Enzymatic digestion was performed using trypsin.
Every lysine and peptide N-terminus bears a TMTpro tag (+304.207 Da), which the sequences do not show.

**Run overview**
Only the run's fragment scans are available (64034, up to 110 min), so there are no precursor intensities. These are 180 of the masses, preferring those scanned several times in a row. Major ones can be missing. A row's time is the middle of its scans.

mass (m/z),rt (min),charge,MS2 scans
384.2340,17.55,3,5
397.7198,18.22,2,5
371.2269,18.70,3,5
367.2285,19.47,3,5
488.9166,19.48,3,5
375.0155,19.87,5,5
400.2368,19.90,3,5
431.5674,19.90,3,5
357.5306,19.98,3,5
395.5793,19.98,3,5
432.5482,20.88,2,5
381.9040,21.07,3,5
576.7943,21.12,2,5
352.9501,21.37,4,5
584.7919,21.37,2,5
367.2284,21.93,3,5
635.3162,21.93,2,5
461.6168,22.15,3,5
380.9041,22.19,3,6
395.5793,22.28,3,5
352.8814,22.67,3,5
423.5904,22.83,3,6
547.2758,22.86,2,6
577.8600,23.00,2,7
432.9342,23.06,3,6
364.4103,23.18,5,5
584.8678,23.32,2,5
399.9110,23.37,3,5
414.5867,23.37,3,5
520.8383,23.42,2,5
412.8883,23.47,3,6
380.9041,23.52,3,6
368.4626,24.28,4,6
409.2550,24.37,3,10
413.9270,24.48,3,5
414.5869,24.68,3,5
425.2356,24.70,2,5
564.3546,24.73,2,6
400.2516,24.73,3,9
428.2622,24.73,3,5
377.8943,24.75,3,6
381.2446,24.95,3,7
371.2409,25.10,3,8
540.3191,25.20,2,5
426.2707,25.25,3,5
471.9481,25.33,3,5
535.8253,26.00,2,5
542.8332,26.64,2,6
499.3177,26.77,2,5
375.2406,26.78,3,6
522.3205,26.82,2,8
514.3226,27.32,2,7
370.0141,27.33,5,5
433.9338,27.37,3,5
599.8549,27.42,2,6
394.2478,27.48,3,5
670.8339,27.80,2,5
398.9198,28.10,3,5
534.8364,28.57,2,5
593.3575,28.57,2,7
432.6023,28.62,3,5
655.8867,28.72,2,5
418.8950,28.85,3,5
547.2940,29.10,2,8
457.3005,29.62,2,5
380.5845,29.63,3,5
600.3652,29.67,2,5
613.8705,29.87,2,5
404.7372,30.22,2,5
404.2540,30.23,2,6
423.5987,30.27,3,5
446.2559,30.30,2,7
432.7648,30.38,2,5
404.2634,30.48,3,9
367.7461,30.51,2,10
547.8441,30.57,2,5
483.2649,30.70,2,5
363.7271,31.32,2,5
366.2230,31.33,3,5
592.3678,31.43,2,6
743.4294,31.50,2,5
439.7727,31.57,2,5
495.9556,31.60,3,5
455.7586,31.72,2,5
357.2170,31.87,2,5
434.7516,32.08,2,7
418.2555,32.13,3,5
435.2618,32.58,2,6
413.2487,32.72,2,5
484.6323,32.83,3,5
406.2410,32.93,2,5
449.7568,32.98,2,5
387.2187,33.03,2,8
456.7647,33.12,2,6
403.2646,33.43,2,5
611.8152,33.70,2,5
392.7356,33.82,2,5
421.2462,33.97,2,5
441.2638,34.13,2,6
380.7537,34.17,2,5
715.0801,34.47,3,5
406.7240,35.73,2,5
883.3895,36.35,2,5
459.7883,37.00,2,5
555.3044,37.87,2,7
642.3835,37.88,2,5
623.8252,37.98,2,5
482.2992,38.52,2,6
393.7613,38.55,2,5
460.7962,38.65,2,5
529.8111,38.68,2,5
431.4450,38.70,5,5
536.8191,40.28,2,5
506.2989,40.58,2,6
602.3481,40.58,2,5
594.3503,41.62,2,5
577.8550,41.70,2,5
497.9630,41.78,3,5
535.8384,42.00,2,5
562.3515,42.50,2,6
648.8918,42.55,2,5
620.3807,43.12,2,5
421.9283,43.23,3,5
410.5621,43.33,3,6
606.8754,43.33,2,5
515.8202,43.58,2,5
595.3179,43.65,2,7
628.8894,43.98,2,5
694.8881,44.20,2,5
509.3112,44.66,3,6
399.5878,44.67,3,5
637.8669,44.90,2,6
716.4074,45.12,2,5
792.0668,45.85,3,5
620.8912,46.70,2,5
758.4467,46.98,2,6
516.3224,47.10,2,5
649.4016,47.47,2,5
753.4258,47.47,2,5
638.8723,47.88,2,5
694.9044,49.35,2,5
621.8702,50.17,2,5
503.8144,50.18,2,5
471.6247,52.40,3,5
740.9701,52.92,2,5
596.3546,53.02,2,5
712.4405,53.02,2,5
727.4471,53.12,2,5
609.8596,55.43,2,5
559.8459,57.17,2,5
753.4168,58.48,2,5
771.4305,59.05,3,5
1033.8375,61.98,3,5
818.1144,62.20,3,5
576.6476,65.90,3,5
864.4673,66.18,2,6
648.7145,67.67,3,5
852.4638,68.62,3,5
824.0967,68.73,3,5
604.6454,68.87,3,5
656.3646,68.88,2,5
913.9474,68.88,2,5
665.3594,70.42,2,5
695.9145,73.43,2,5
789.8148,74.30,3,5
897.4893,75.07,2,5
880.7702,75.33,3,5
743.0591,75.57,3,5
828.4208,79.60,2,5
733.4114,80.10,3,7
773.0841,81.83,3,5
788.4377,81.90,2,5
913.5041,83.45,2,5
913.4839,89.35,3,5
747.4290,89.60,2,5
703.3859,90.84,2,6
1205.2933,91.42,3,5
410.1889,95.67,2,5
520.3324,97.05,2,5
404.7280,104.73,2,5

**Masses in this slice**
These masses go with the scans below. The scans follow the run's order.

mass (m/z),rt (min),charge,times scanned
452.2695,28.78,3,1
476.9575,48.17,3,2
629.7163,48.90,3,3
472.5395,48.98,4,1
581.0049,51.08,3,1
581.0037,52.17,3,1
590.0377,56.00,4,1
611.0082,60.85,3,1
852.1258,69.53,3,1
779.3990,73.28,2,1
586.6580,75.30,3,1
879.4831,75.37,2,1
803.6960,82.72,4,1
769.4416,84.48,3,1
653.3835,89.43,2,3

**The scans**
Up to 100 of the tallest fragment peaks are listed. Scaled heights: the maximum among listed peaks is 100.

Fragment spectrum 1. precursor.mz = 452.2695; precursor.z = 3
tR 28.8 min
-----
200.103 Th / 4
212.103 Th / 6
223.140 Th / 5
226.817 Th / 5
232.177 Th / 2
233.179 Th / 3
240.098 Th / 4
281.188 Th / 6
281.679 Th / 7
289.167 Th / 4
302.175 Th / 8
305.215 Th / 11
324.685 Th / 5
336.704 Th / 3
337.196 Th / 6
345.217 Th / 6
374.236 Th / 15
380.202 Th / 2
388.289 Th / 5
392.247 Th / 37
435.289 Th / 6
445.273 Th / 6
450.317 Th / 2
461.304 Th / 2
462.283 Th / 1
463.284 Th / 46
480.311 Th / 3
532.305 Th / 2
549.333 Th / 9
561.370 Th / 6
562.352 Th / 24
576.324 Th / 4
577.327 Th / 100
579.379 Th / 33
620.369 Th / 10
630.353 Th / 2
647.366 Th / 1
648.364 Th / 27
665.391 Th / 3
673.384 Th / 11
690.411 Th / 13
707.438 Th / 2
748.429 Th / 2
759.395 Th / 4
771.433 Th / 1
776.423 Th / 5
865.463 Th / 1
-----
Proposed peptides:
* SANAQQK: 0.99
Fragment ions:
200.103 internal AQ
281.679 y2-NH3^2+
305.215 whole tag
392.247 b1
435.289 a2
445.273 b2-H2O
463.284 b2
549.333 a3
561.370 y2-H2O
562.352 y2-NH3
577.327 b3
579.379 y2
620.369 a4
630.353 b4-H2O
648.364 b4
690.411 y3-NH3
707.438 y3
748.429 a5
759.395 b5-NH3
776.423 b5

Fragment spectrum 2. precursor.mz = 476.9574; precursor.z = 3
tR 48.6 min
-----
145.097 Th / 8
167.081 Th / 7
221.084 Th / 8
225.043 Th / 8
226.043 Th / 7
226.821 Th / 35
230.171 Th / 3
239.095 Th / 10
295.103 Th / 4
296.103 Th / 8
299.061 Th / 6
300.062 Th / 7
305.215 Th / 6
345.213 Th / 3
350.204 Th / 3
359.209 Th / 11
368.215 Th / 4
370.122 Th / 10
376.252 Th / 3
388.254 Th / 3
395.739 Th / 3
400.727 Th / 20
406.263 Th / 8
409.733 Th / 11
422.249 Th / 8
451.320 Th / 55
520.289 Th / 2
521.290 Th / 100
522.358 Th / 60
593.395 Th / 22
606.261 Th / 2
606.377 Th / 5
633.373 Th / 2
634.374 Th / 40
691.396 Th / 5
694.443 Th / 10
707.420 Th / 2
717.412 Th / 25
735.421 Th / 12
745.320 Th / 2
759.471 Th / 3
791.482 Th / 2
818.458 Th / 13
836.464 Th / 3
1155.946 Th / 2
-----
Proposed peptides:
* TDLTTAAK: 0.99
Fragment ions:
305.215 whole tag
406.263 b1
451.320 y1
521.290 b2
522.358 y2
593.395 y3
606.377 a3
634.374 b3
694.443 y4
717.412 b4-H2O
735.421 b4
818.458 b5-H2O
836.464 b5

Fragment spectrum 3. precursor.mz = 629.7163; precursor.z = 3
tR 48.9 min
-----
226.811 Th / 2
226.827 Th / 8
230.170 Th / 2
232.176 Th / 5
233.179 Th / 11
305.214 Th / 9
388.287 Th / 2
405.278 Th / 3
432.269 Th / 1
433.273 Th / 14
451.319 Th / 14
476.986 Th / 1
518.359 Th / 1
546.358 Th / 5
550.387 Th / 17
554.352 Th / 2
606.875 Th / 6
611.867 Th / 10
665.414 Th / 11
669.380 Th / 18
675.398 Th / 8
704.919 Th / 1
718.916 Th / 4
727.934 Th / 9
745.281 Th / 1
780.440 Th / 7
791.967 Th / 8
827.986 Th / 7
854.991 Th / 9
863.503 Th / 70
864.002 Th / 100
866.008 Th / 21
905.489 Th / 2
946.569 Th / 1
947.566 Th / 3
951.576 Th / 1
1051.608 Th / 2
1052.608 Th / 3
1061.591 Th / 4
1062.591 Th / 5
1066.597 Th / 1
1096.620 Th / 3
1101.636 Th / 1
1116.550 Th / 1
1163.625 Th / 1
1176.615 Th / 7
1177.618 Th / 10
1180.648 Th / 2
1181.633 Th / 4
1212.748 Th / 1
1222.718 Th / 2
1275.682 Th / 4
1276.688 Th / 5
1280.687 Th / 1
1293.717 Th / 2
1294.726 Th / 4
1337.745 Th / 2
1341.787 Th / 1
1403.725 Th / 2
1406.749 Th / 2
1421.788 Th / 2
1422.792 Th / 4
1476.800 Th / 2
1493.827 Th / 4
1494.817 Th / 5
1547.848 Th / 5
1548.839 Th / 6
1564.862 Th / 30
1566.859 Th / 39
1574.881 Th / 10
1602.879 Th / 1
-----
Proposed peptides:
* QLEKDDVK: 0.99
Fragment ions:
305.214 whole tag
405.278 a1
433.273 b1
451.319 y1
518.359 a2
546.358 b2
550.387 y2
554.352 b4^2+
606.875 y5^2+
611.867 b5^2+
665.414 y3
669.380 b6^2+
675.398 b3
718.916 b7^2+
727.934 y7^2+
780.440 y4
1212.748 y5
1222.718 b5
1337.745 b6
1341.787 y6

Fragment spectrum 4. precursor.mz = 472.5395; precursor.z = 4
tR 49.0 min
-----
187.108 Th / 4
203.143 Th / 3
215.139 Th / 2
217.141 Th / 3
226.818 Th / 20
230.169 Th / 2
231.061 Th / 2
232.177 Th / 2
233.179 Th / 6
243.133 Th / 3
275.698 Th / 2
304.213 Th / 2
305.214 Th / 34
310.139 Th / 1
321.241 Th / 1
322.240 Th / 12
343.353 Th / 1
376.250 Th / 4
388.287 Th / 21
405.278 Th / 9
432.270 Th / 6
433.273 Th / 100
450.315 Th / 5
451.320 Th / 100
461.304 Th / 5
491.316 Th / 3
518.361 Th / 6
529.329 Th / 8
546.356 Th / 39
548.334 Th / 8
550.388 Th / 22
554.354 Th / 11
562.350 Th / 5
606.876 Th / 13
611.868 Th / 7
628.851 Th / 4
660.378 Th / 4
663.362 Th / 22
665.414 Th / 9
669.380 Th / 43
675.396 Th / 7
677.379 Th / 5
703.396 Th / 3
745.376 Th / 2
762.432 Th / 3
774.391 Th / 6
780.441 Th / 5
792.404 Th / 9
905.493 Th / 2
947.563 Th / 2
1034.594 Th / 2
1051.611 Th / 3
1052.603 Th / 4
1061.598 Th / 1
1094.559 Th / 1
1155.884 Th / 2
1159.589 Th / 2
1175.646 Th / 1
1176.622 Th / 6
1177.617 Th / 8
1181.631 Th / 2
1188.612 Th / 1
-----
The same neutral mass as scan 3, at another charge and at about the same time. Recurring here: that scan's b4^2+, b5^2+, b6^2+, y1, y2, y3, y4 and y5^2+.
Proposed peptides:
* QLEKDDVK: 0.99
Fragment ions:
215.139 internal LE-CO
231.061 internal DD
243.133 internal LE
275.698 y2^2+
305.214 whole tag
405.278 a1
433.273 b1
451.320 y1
518.361 a2
529.329 b2-NH3
546.356 b2
548.334 internal KD
550.388 y2
554.354 b4^2+
562.350 internal EK
606.876 y5^2+
611.868 b5^2+
660.378 b6-H2O^2+
663.362 internal KDD
665.414 y3
669.380 b6^2+
675.396 b3
677.379 internal EKD
762.432 y4-H2O
780.441 y4
792.404 internal EKDD

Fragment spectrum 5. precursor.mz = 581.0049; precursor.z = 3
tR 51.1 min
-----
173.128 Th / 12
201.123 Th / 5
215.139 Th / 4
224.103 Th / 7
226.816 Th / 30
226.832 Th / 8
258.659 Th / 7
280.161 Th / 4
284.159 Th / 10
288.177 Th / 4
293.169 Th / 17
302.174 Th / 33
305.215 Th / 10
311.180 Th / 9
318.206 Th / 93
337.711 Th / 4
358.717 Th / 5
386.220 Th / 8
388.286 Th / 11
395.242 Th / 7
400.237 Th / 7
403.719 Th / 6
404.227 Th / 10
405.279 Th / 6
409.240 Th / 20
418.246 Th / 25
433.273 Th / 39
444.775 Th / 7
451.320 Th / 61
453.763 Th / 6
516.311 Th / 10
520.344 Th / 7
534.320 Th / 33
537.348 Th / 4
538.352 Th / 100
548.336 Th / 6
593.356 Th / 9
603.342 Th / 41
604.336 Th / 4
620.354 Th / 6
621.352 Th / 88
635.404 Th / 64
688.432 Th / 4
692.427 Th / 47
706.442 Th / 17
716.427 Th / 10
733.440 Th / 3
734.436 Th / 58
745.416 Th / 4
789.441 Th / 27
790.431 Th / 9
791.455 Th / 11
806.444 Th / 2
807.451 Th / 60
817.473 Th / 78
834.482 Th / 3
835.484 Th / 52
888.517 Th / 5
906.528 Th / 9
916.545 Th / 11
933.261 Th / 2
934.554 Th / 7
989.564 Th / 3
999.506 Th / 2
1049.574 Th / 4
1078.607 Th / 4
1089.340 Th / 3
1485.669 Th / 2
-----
Proposed peptides:
* QTSLTVN[Deamidated]GPSK: 0.99
Fragment ions:
173.128 internal SL-CO
201.123 internal SL
215.139 internal LT
305.215 whole tag
318.206 y3^2+
337.711 y4-H2O^2+
404.227 y5^2+
405.279 a1
433.273 b1
451.320 y1
453.763 y6^2+
516.311 b2-H2O
520.344 y2-H2O
534.320 b2
538.352 y2
593.356 a3
603.342 b3-H2O
621.352 b3
635.404 y3
692.427 y4
706.442 a4
716.427 b4-H2O
734.436 b4
789.441 y5-H2O
790.431 y5-NH3
807.451 y5
817.473 b5-H2O
835.484 b5
888.517 y6-H2O
906.528 y6
916.545 b6-H2O
934.554 b6
989.564 y7-H2O
1049.574 b7

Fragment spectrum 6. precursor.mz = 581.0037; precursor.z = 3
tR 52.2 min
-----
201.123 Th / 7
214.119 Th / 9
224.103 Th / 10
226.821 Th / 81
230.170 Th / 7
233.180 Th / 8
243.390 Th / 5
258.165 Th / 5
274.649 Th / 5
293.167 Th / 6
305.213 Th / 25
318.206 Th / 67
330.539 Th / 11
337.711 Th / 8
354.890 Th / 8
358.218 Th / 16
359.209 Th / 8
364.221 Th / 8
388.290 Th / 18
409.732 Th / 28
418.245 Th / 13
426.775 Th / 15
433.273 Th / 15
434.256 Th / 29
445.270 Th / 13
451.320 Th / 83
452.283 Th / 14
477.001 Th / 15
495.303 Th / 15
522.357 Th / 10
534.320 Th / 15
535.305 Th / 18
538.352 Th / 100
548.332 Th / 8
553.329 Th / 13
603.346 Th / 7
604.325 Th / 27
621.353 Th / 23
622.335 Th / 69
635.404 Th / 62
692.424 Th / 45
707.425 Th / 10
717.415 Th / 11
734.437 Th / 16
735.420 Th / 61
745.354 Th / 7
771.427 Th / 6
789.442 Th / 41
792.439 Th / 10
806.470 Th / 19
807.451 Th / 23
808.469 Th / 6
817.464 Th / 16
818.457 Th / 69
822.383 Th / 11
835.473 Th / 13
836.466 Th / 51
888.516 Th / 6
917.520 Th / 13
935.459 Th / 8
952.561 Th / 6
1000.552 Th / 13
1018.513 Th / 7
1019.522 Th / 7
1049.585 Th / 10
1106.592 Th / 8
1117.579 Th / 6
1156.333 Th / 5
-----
Proposed peptides:
* QTSLTVN[Deamidated]GPSK: 0.45
* Q[Deamidated]TSLTVNGPSK: 0.45
Positional isomers that this scan does not fully resolve.
Fragment ions under the best match:
201.123 internal SL
305.213 whole tag
318.206 y3^2+
337.711 y4-H2O^2+
433.273 b1
451.320 y1
534.320 b2
538.352 y2
603.346 b3-H2O
604.325 b3-NH3
621.353 b3
635.404 y3
692.424 y4
717.415 b4-NH3
734.437 b4
789.442 y5-H2O
807.451 y5
817.464 b5-H2O
818.457 b5-NH3
888.516 y6-H2O
917.520 b6-NH3
1049.585 b7
1106.592 b8

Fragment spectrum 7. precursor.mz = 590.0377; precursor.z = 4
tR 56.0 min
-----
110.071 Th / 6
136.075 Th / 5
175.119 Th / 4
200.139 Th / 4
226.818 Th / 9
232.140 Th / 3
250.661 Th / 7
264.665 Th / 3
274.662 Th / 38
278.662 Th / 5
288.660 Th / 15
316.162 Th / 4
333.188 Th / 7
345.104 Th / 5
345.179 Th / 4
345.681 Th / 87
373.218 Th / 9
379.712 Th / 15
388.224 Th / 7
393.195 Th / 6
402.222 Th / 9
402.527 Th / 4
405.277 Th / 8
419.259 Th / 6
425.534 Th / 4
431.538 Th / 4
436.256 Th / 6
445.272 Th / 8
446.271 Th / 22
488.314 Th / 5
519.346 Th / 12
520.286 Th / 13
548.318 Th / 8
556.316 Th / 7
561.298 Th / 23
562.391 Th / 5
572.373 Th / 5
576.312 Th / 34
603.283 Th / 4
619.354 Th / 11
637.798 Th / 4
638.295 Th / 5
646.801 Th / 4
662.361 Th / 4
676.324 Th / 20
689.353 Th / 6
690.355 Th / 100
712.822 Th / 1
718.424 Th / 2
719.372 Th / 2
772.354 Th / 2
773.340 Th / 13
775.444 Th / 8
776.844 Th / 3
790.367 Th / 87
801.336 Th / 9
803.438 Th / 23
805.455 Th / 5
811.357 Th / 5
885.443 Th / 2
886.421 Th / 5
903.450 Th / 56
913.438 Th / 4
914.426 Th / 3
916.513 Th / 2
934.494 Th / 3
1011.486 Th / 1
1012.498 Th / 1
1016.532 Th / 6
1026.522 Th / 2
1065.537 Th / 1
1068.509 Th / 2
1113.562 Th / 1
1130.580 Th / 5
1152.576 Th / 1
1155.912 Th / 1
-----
Proposed peptides:
* NHYYEGHSMESVVFPTR: 0.90
Fragment ions:
110.071 Imm-H
136.075 Imm-Y
175.119 y1
278.662 b2^2+
373.218 y3
402.527 b7^3+
419.259 b1
431.538 b8^3+
520.286 y4
556.316 b2
603.283 b7^2+
619.354 y5
637.798 b8-H2O^2+
638.295 b8-NH3^2+
646.801 b8^2+
718.424 y6
719.372 b3
776.844 b10^2+
805.455 y7
811.357 b11-H2O^2+
934.494 y8
1011.486 b5
1012.498 b5 isotope
1065.537 y9
1068.509 b6
1152.576 y10

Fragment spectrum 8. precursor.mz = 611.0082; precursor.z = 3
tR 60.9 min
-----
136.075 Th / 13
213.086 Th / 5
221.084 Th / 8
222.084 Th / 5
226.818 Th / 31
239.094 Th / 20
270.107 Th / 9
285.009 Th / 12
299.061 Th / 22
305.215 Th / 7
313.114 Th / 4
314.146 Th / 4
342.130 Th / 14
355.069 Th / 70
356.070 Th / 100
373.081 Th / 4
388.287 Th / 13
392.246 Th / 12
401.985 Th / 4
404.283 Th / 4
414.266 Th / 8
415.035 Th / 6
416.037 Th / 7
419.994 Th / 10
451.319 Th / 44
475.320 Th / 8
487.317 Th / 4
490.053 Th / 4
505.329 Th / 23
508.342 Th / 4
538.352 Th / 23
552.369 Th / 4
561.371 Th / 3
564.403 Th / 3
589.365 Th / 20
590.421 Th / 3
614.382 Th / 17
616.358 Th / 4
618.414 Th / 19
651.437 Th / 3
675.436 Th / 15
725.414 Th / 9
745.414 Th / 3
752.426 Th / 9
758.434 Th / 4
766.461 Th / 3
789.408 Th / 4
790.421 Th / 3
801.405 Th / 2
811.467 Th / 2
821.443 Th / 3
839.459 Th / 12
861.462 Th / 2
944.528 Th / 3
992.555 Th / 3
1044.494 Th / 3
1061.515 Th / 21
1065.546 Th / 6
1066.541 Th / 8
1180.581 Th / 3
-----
Proposed peptides:
* GINYSPEDISK: 0.99
Fragment ions:
136.075 Imm-Y
305.215 whole tag
342.130 internal PED
451.319 y1
475.320 b2
538.352 y2
561.371 a3
589.365 b3
651.437 y3
752.426 b4
766.461 y4
811.467 a5
821.443 b5-H2O
839.459 b5
992.555 y6
1065.546 b7
1066.541 b7 isotope
1180.581 b8

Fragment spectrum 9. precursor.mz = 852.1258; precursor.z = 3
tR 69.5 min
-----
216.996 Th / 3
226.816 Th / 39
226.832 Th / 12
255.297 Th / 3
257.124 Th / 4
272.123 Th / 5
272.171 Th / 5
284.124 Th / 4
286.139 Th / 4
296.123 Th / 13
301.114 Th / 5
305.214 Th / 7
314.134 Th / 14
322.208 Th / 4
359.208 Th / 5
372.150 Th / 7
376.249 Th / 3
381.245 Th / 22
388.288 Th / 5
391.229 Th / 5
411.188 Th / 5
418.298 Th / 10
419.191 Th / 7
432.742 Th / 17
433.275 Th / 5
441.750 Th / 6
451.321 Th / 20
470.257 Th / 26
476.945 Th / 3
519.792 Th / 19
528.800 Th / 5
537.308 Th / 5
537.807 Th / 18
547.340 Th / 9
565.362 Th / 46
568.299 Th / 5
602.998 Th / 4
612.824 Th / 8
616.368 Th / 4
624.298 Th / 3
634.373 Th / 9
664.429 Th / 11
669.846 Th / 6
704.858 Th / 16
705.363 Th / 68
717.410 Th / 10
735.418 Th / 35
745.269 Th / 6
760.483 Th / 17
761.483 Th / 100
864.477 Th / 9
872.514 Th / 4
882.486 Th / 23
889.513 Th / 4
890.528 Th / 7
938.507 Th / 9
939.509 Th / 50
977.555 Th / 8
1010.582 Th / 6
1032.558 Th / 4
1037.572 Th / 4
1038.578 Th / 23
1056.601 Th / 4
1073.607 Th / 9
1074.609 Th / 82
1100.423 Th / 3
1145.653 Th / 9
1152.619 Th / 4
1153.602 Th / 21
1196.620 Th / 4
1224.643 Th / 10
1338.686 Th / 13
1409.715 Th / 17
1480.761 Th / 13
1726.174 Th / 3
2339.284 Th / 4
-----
Proposed peptides:
* LESTFGVDANAAPSEPVNK: 0.99
Fragment ions:
257.124 internal ANA
272.123 internal GVD
286.139 internal VDA
296.123 internal PSE-H2O
301.114 internal DAN
305.214 whole tag
314.134 internal PSE
372.150 internal DANA
381.245 y4^2+
411.188 internal PSEP
418.298 b1
419.191 internal FGVD
451.321 y1
528.800 y7-H2O^2+
537.807 y7^2+
547.340 b2
565.362 y2
616.368 b3-H2O
624.298 internal PSEPVN
634.373 b3
664.429 y3
717.410 b4-H2O
735.418 b4
761.483 y4
864.477 b5-H2O
872.514 y5-H2O
882.486 b5
890.528 y5
939.509 b6
977.555 y6
1010.582 a7
1038.578 b7
1056.601 y7-H2O
1074.609 y7
1145.653 y8
1153.602 b8
1224.643 b9
1338.686 b10
1409.715 b11
1480.761 b12

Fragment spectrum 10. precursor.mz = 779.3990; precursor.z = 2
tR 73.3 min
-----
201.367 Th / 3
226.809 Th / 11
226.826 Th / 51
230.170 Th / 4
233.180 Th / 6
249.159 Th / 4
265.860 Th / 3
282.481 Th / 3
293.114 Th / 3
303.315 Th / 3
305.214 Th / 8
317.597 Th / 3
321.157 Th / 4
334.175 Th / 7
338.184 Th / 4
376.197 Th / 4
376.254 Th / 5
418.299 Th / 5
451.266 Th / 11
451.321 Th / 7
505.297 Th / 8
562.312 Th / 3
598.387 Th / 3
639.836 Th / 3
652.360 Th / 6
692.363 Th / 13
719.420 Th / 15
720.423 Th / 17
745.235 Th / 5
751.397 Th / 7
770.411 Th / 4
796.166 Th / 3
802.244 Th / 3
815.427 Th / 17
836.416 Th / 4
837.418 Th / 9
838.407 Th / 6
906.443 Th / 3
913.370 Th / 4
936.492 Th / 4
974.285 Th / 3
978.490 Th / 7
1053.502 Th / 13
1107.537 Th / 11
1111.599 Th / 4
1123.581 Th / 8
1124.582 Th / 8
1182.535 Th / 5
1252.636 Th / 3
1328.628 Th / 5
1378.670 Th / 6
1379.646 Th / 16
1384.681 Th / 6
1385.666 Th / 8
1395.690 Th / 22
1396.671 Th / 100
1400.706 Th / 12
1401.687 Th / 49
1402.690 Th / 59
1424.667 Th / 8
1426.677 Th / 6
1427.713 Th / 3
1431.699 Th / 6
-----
Proposed peptides:
* AEFYYEIYR: 0.90
Fragment ions:
305.214 whole tag
321.157 y2-NH3
338.184 y2
376.254 b1
451.266 y3
505.297 b2
652.360 b3
815.427 b4
906.443 y6
978.490 b5
1053.502 y7
1107.537 b6
1182.535 y8

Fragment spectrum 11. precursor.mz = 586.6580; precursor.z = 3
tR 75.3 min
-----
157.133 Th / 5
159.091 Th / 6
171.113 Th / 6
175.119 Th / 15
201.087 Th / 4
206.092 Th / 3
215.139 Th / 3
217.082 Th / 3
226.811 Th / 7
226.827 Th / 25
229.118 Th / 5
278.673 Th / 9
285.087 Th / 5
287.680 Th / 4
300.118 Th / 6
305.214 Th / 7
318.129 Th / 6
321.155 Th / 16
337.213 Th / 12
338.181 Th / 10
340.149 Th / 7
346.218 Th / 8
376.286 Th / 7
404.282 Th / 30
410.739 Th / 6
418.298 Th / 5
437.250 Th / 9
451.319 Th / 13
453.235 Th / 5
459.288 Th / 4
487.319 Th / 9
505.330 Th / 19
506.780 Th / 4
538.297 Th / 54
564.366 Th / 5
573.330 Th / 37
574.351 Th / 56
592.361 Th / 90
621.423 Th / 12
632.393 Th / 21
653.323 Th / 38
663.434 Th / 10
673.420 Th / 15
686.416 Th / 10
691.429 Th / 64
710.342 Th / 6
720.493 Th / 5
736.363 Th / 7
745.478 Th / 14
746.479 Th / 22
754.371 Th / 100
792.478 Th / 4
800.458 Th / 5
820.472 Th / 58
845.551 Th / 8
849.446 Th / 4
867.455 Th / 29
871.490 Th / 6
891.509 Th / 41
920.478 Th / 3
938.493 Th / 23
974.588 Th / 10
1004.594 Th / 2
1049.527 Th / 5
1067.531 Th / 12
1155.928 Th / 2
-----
Proposed peptides:
* VTSVEAITDTVYR: 0.99
Fragment ions:
175.119 y1
201.087 internal EA
215.139 internal IT
217.082 internal TD
229.118 internal VE
300.118 internal TDT-H2O
305.214 whole tag
318.129 internal TDT
321.155 y2-NH3
338.181 y2
376.286 a1
404.282 b1
437.250 y3
487.319 b2-H2O
505.330 b2
538.297 y4
564.366 a3
574.351 b3-H2O
592.361 b3
653.323 y5
663.434 a4
673.420 b4-H2O
691.429 b4
736.363 y6-H2O
754.371 y6
792.478 a5
820.472 b5
849.446 y7-H2O
867.455 y7
891.509 b6
920.478 y8-H2O
938.493 y8
1004.594 b7
1049.527 y9-H2O
1067.531 y9

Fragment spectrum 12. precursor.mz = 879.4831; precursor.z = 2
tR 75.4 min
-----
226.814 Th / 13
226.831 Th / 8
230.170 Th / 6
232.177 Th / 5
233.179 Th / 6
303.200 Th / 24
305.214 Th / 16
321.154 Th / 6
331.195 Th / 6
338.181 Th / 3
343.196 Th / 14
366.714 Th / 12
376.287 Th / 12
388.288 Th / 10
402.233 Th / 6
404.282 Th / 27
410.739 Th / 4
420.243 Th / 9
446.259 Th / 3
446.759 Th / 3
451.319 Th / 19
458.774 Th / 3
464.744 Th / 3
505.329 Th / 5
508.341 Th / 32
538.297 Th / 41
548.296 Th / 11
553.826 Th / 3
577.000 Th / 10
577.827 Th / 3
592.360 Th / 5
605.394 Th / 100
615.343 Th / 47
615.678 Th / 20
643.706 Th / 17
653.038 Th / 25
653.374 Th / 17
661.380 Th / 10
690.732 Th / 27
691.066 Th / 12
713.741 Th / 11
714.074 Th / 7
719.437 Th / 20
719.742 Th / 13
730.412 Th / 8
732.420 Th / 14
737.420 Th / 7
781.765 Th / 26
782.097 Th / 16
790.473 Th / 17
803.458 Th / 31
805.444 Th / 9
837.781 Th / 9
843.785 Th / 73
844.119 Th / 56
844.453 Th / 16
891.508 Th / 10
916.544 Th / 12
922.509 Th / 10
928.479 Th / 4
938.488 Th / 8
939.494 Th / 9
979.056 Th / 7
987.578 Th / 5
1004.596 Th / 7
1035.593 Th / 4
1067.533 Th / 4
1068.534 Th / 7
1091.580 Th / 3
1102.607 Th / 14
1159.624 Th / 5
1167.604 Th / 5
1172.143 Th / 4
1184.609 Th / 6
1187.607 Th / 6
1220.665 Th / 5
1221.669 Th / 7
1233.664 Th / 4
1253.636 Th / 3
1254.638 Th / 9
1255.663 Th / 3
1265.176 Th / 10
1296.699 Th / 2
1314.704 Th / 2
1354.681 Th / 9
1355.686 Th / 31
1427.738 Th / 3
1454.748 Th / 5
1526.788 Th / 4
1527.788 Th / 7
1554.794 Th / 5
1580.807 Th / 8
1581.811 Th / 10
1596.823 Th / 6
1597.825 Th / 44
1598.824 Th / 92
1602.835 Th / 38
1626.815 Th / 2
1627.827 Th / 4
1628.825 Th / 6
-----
The same neutral mass as scan 11, at another charge and at about the same time. The peaks in common include scan 11's b2, b3, b6, b7, y2, y4, y8 and y9.
Proposed peptides:
* VTSVEAITDTVYR: 0.90
Fragment ions:
305.214 whole tag
321.154 y2-NH3
338.181 y2
376.287 a1
404.282 b1
505.329 b2
538.297 y4
592.360 b3
891.508 b6
938.488 y8
939.494 y8 isotope
1004.596 b7
1067.533 y9
1220.665 b9
1221.669 b9 isotope
1253.636 y11
1354.681 y12

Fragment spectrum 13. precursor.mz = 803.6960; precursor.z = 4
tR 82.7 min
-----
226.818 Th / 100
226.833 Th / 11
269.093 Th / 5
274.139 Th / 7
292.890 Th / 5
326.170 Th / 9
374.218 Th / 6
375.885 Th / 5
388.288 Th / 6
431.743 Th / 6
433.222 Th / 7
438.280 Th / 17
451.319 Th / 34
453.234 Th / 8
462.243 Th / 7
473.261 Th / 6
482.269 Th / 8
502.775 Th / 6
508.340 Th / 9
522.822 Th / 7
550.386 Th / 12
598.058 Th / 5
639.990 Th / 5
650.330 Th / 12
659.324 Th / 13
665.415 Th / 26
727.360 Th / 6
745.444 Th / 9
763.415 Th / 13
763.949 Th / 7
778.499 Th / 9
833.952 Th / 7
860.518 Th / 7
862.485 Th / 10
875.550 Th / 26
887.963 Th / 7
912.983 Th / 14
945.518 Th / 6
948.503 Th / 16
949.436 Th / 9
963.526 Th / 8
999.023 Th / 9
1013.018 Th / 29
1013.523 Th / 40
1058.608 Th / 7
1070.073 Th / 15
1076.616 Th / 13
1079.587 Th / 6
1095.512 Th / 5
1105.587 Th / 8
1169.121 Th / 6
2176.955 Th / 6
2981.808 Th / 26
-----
Proposed peptides:
* ETDIVTLPIQHDSAAELAQPLDVK: 0.99
Fragment ions:
326.170 internal PLD
438.280 y5^2+
451.319 y1
550.386 y2
650.330 b3
665.415 y3
763.415 b4
778.499 y4
833.952 b12^2+
862.485 b5
875.550 y5
912.983 b14^2+
945.518 b6-H2O
948.503 b15^2+
963.526 b6
1013.018 b16^2+
1013.523 b16^2+ isotope
1058.608 b7-H2O
1076.616 b7
1169.121 b19^2+

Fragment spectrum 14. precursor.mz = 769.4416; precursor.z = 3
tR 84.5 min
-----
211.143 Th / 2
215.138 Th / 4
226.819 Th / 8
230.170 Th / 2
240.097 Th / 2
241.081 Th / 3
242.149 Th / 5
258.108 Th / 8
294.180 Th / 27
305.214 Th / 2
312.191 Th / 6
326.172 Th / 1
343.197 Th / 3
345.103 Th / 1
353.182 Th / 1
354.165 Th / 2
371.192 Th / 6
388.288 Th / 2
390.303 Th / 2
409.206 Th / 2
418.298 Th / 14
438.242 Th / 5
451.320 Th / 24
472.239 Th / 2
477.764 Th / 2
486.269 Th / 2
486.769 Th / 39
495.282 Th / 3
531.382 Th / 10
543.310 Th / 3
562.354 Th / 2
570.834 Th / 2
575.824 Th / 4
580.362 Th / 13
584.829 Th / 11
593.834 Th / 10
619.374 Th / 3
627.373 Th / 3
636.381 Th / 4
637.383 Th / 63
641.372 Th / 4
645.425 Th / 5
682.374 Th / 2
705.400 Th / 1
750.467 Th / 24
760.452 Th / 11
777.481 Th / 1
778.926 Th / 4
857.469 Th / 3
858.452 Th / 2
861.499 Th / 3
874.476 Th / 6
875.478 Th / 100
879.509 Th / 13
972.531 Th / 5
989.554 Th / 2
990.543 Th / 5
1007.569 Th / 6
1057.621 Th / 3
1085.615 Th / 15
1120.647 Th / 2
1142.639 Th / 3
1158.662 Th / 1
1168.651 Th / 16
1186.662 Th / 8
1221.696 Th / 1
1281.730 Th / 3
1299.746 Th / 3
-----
Proposed peptides:
* ILNDDPLTLQEIGEK: 0.99
Fragment ions:
211.143 internal PL
215.138 internal LT
240.097 internal QE-H2O
242.149 internal LQ
258.108 internal QE
294.180 internal PLT-H2O
305.214 whole tag
312.191 internal PLT
326.172 internal DPL
343.197 internal TLQ
345.103 internal NDD
353.182 internal LQE-H2O
371.192 internal LQE
390.303 a1
418.298 b1
451.320 y1
472.239 internal TLQE
495.282 y6-H2O^2+
531.382 b2
562.354 y2-H2O
580.362 y2
619.374 y3-H2O
637.383 y3
645.425 b3
682.374 internal PLTLQE
750.467 y4
760.452 b4
857.469 b5-H2O
858.452 b5-NH3
861.499 y5-H2O
875.478 b5
879.509 y5
972.531 b6
989.554 y6-H2O
990.543 y6-NH3
1007.569 y6
1057.621 a7
1085.615 b7
1120.647 y7
1158.662 a8
1168.651 b8-H2O
1186.662 b8
1221.696 y8
1281.730 b9-H2O
1299.746 b9

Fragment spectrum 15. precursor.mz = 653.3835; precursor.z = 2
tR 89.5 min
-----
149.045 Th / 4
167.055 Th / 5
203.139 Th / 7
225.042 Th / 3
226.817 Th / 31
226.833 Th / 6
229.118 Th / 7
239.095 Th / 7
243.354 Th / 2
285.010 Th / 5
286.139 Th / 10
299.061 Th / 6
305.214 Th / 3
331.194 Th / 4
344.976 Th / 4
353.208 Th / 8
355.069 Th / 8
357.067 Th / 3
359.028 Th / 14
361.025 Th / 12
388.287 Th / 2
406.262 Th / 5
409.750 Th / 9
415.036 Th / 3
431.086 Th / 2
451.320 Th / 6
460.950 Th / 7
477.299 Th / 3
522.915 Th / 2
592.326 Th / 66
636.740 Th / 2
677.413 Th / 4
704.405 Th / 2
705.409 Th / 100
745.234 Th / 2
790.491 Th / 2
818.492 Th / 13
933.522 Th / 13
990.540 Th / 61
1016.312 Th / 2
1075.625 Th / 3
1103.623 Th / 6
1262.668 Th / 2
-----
Proposed peptides:
* TADIIDGLLA: 0.99
Fragment ions:
203.139 y2
229.118 internal DI
286.139 internal IDG
305.214 whole tag
406.262 b1
477.299 b2
592.326 b3
677.413 a4
705.409 b4
818.492 b5
933.522 b6
990.540 b7
1075.625 a8
1103.623 b8

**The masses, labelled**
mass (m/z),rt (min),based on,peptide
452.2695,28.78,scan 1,SANAQQK
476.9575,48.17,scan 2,TDLTTAAK
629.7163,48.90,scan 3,QLEKDDVK
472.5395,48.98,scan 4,QLEKDDVK
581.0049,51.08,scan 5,QTSLTVN[Deamidated]GPSK
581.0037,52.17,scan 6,QTSLTVN[Deamidated]GPSK (site uncertain)
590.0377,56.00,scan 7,NHYYEGHSMESVVFPTR
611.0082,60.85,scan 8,GINYSPEDISK
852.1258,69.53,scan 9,LESTFGVDANAAPSEPVNK
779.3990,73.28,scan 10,AEFYYEIYR
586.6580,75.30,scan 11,VTSVEAITDTVYR
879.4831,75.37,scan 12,VTSVEAITDTVYR
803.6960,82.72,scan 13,ETDIVTLPIQHDSAAELAQPLDVK
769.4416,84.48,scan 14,ILNDDPLTLQEIGEK
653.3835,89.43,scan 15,TADIIDGLLA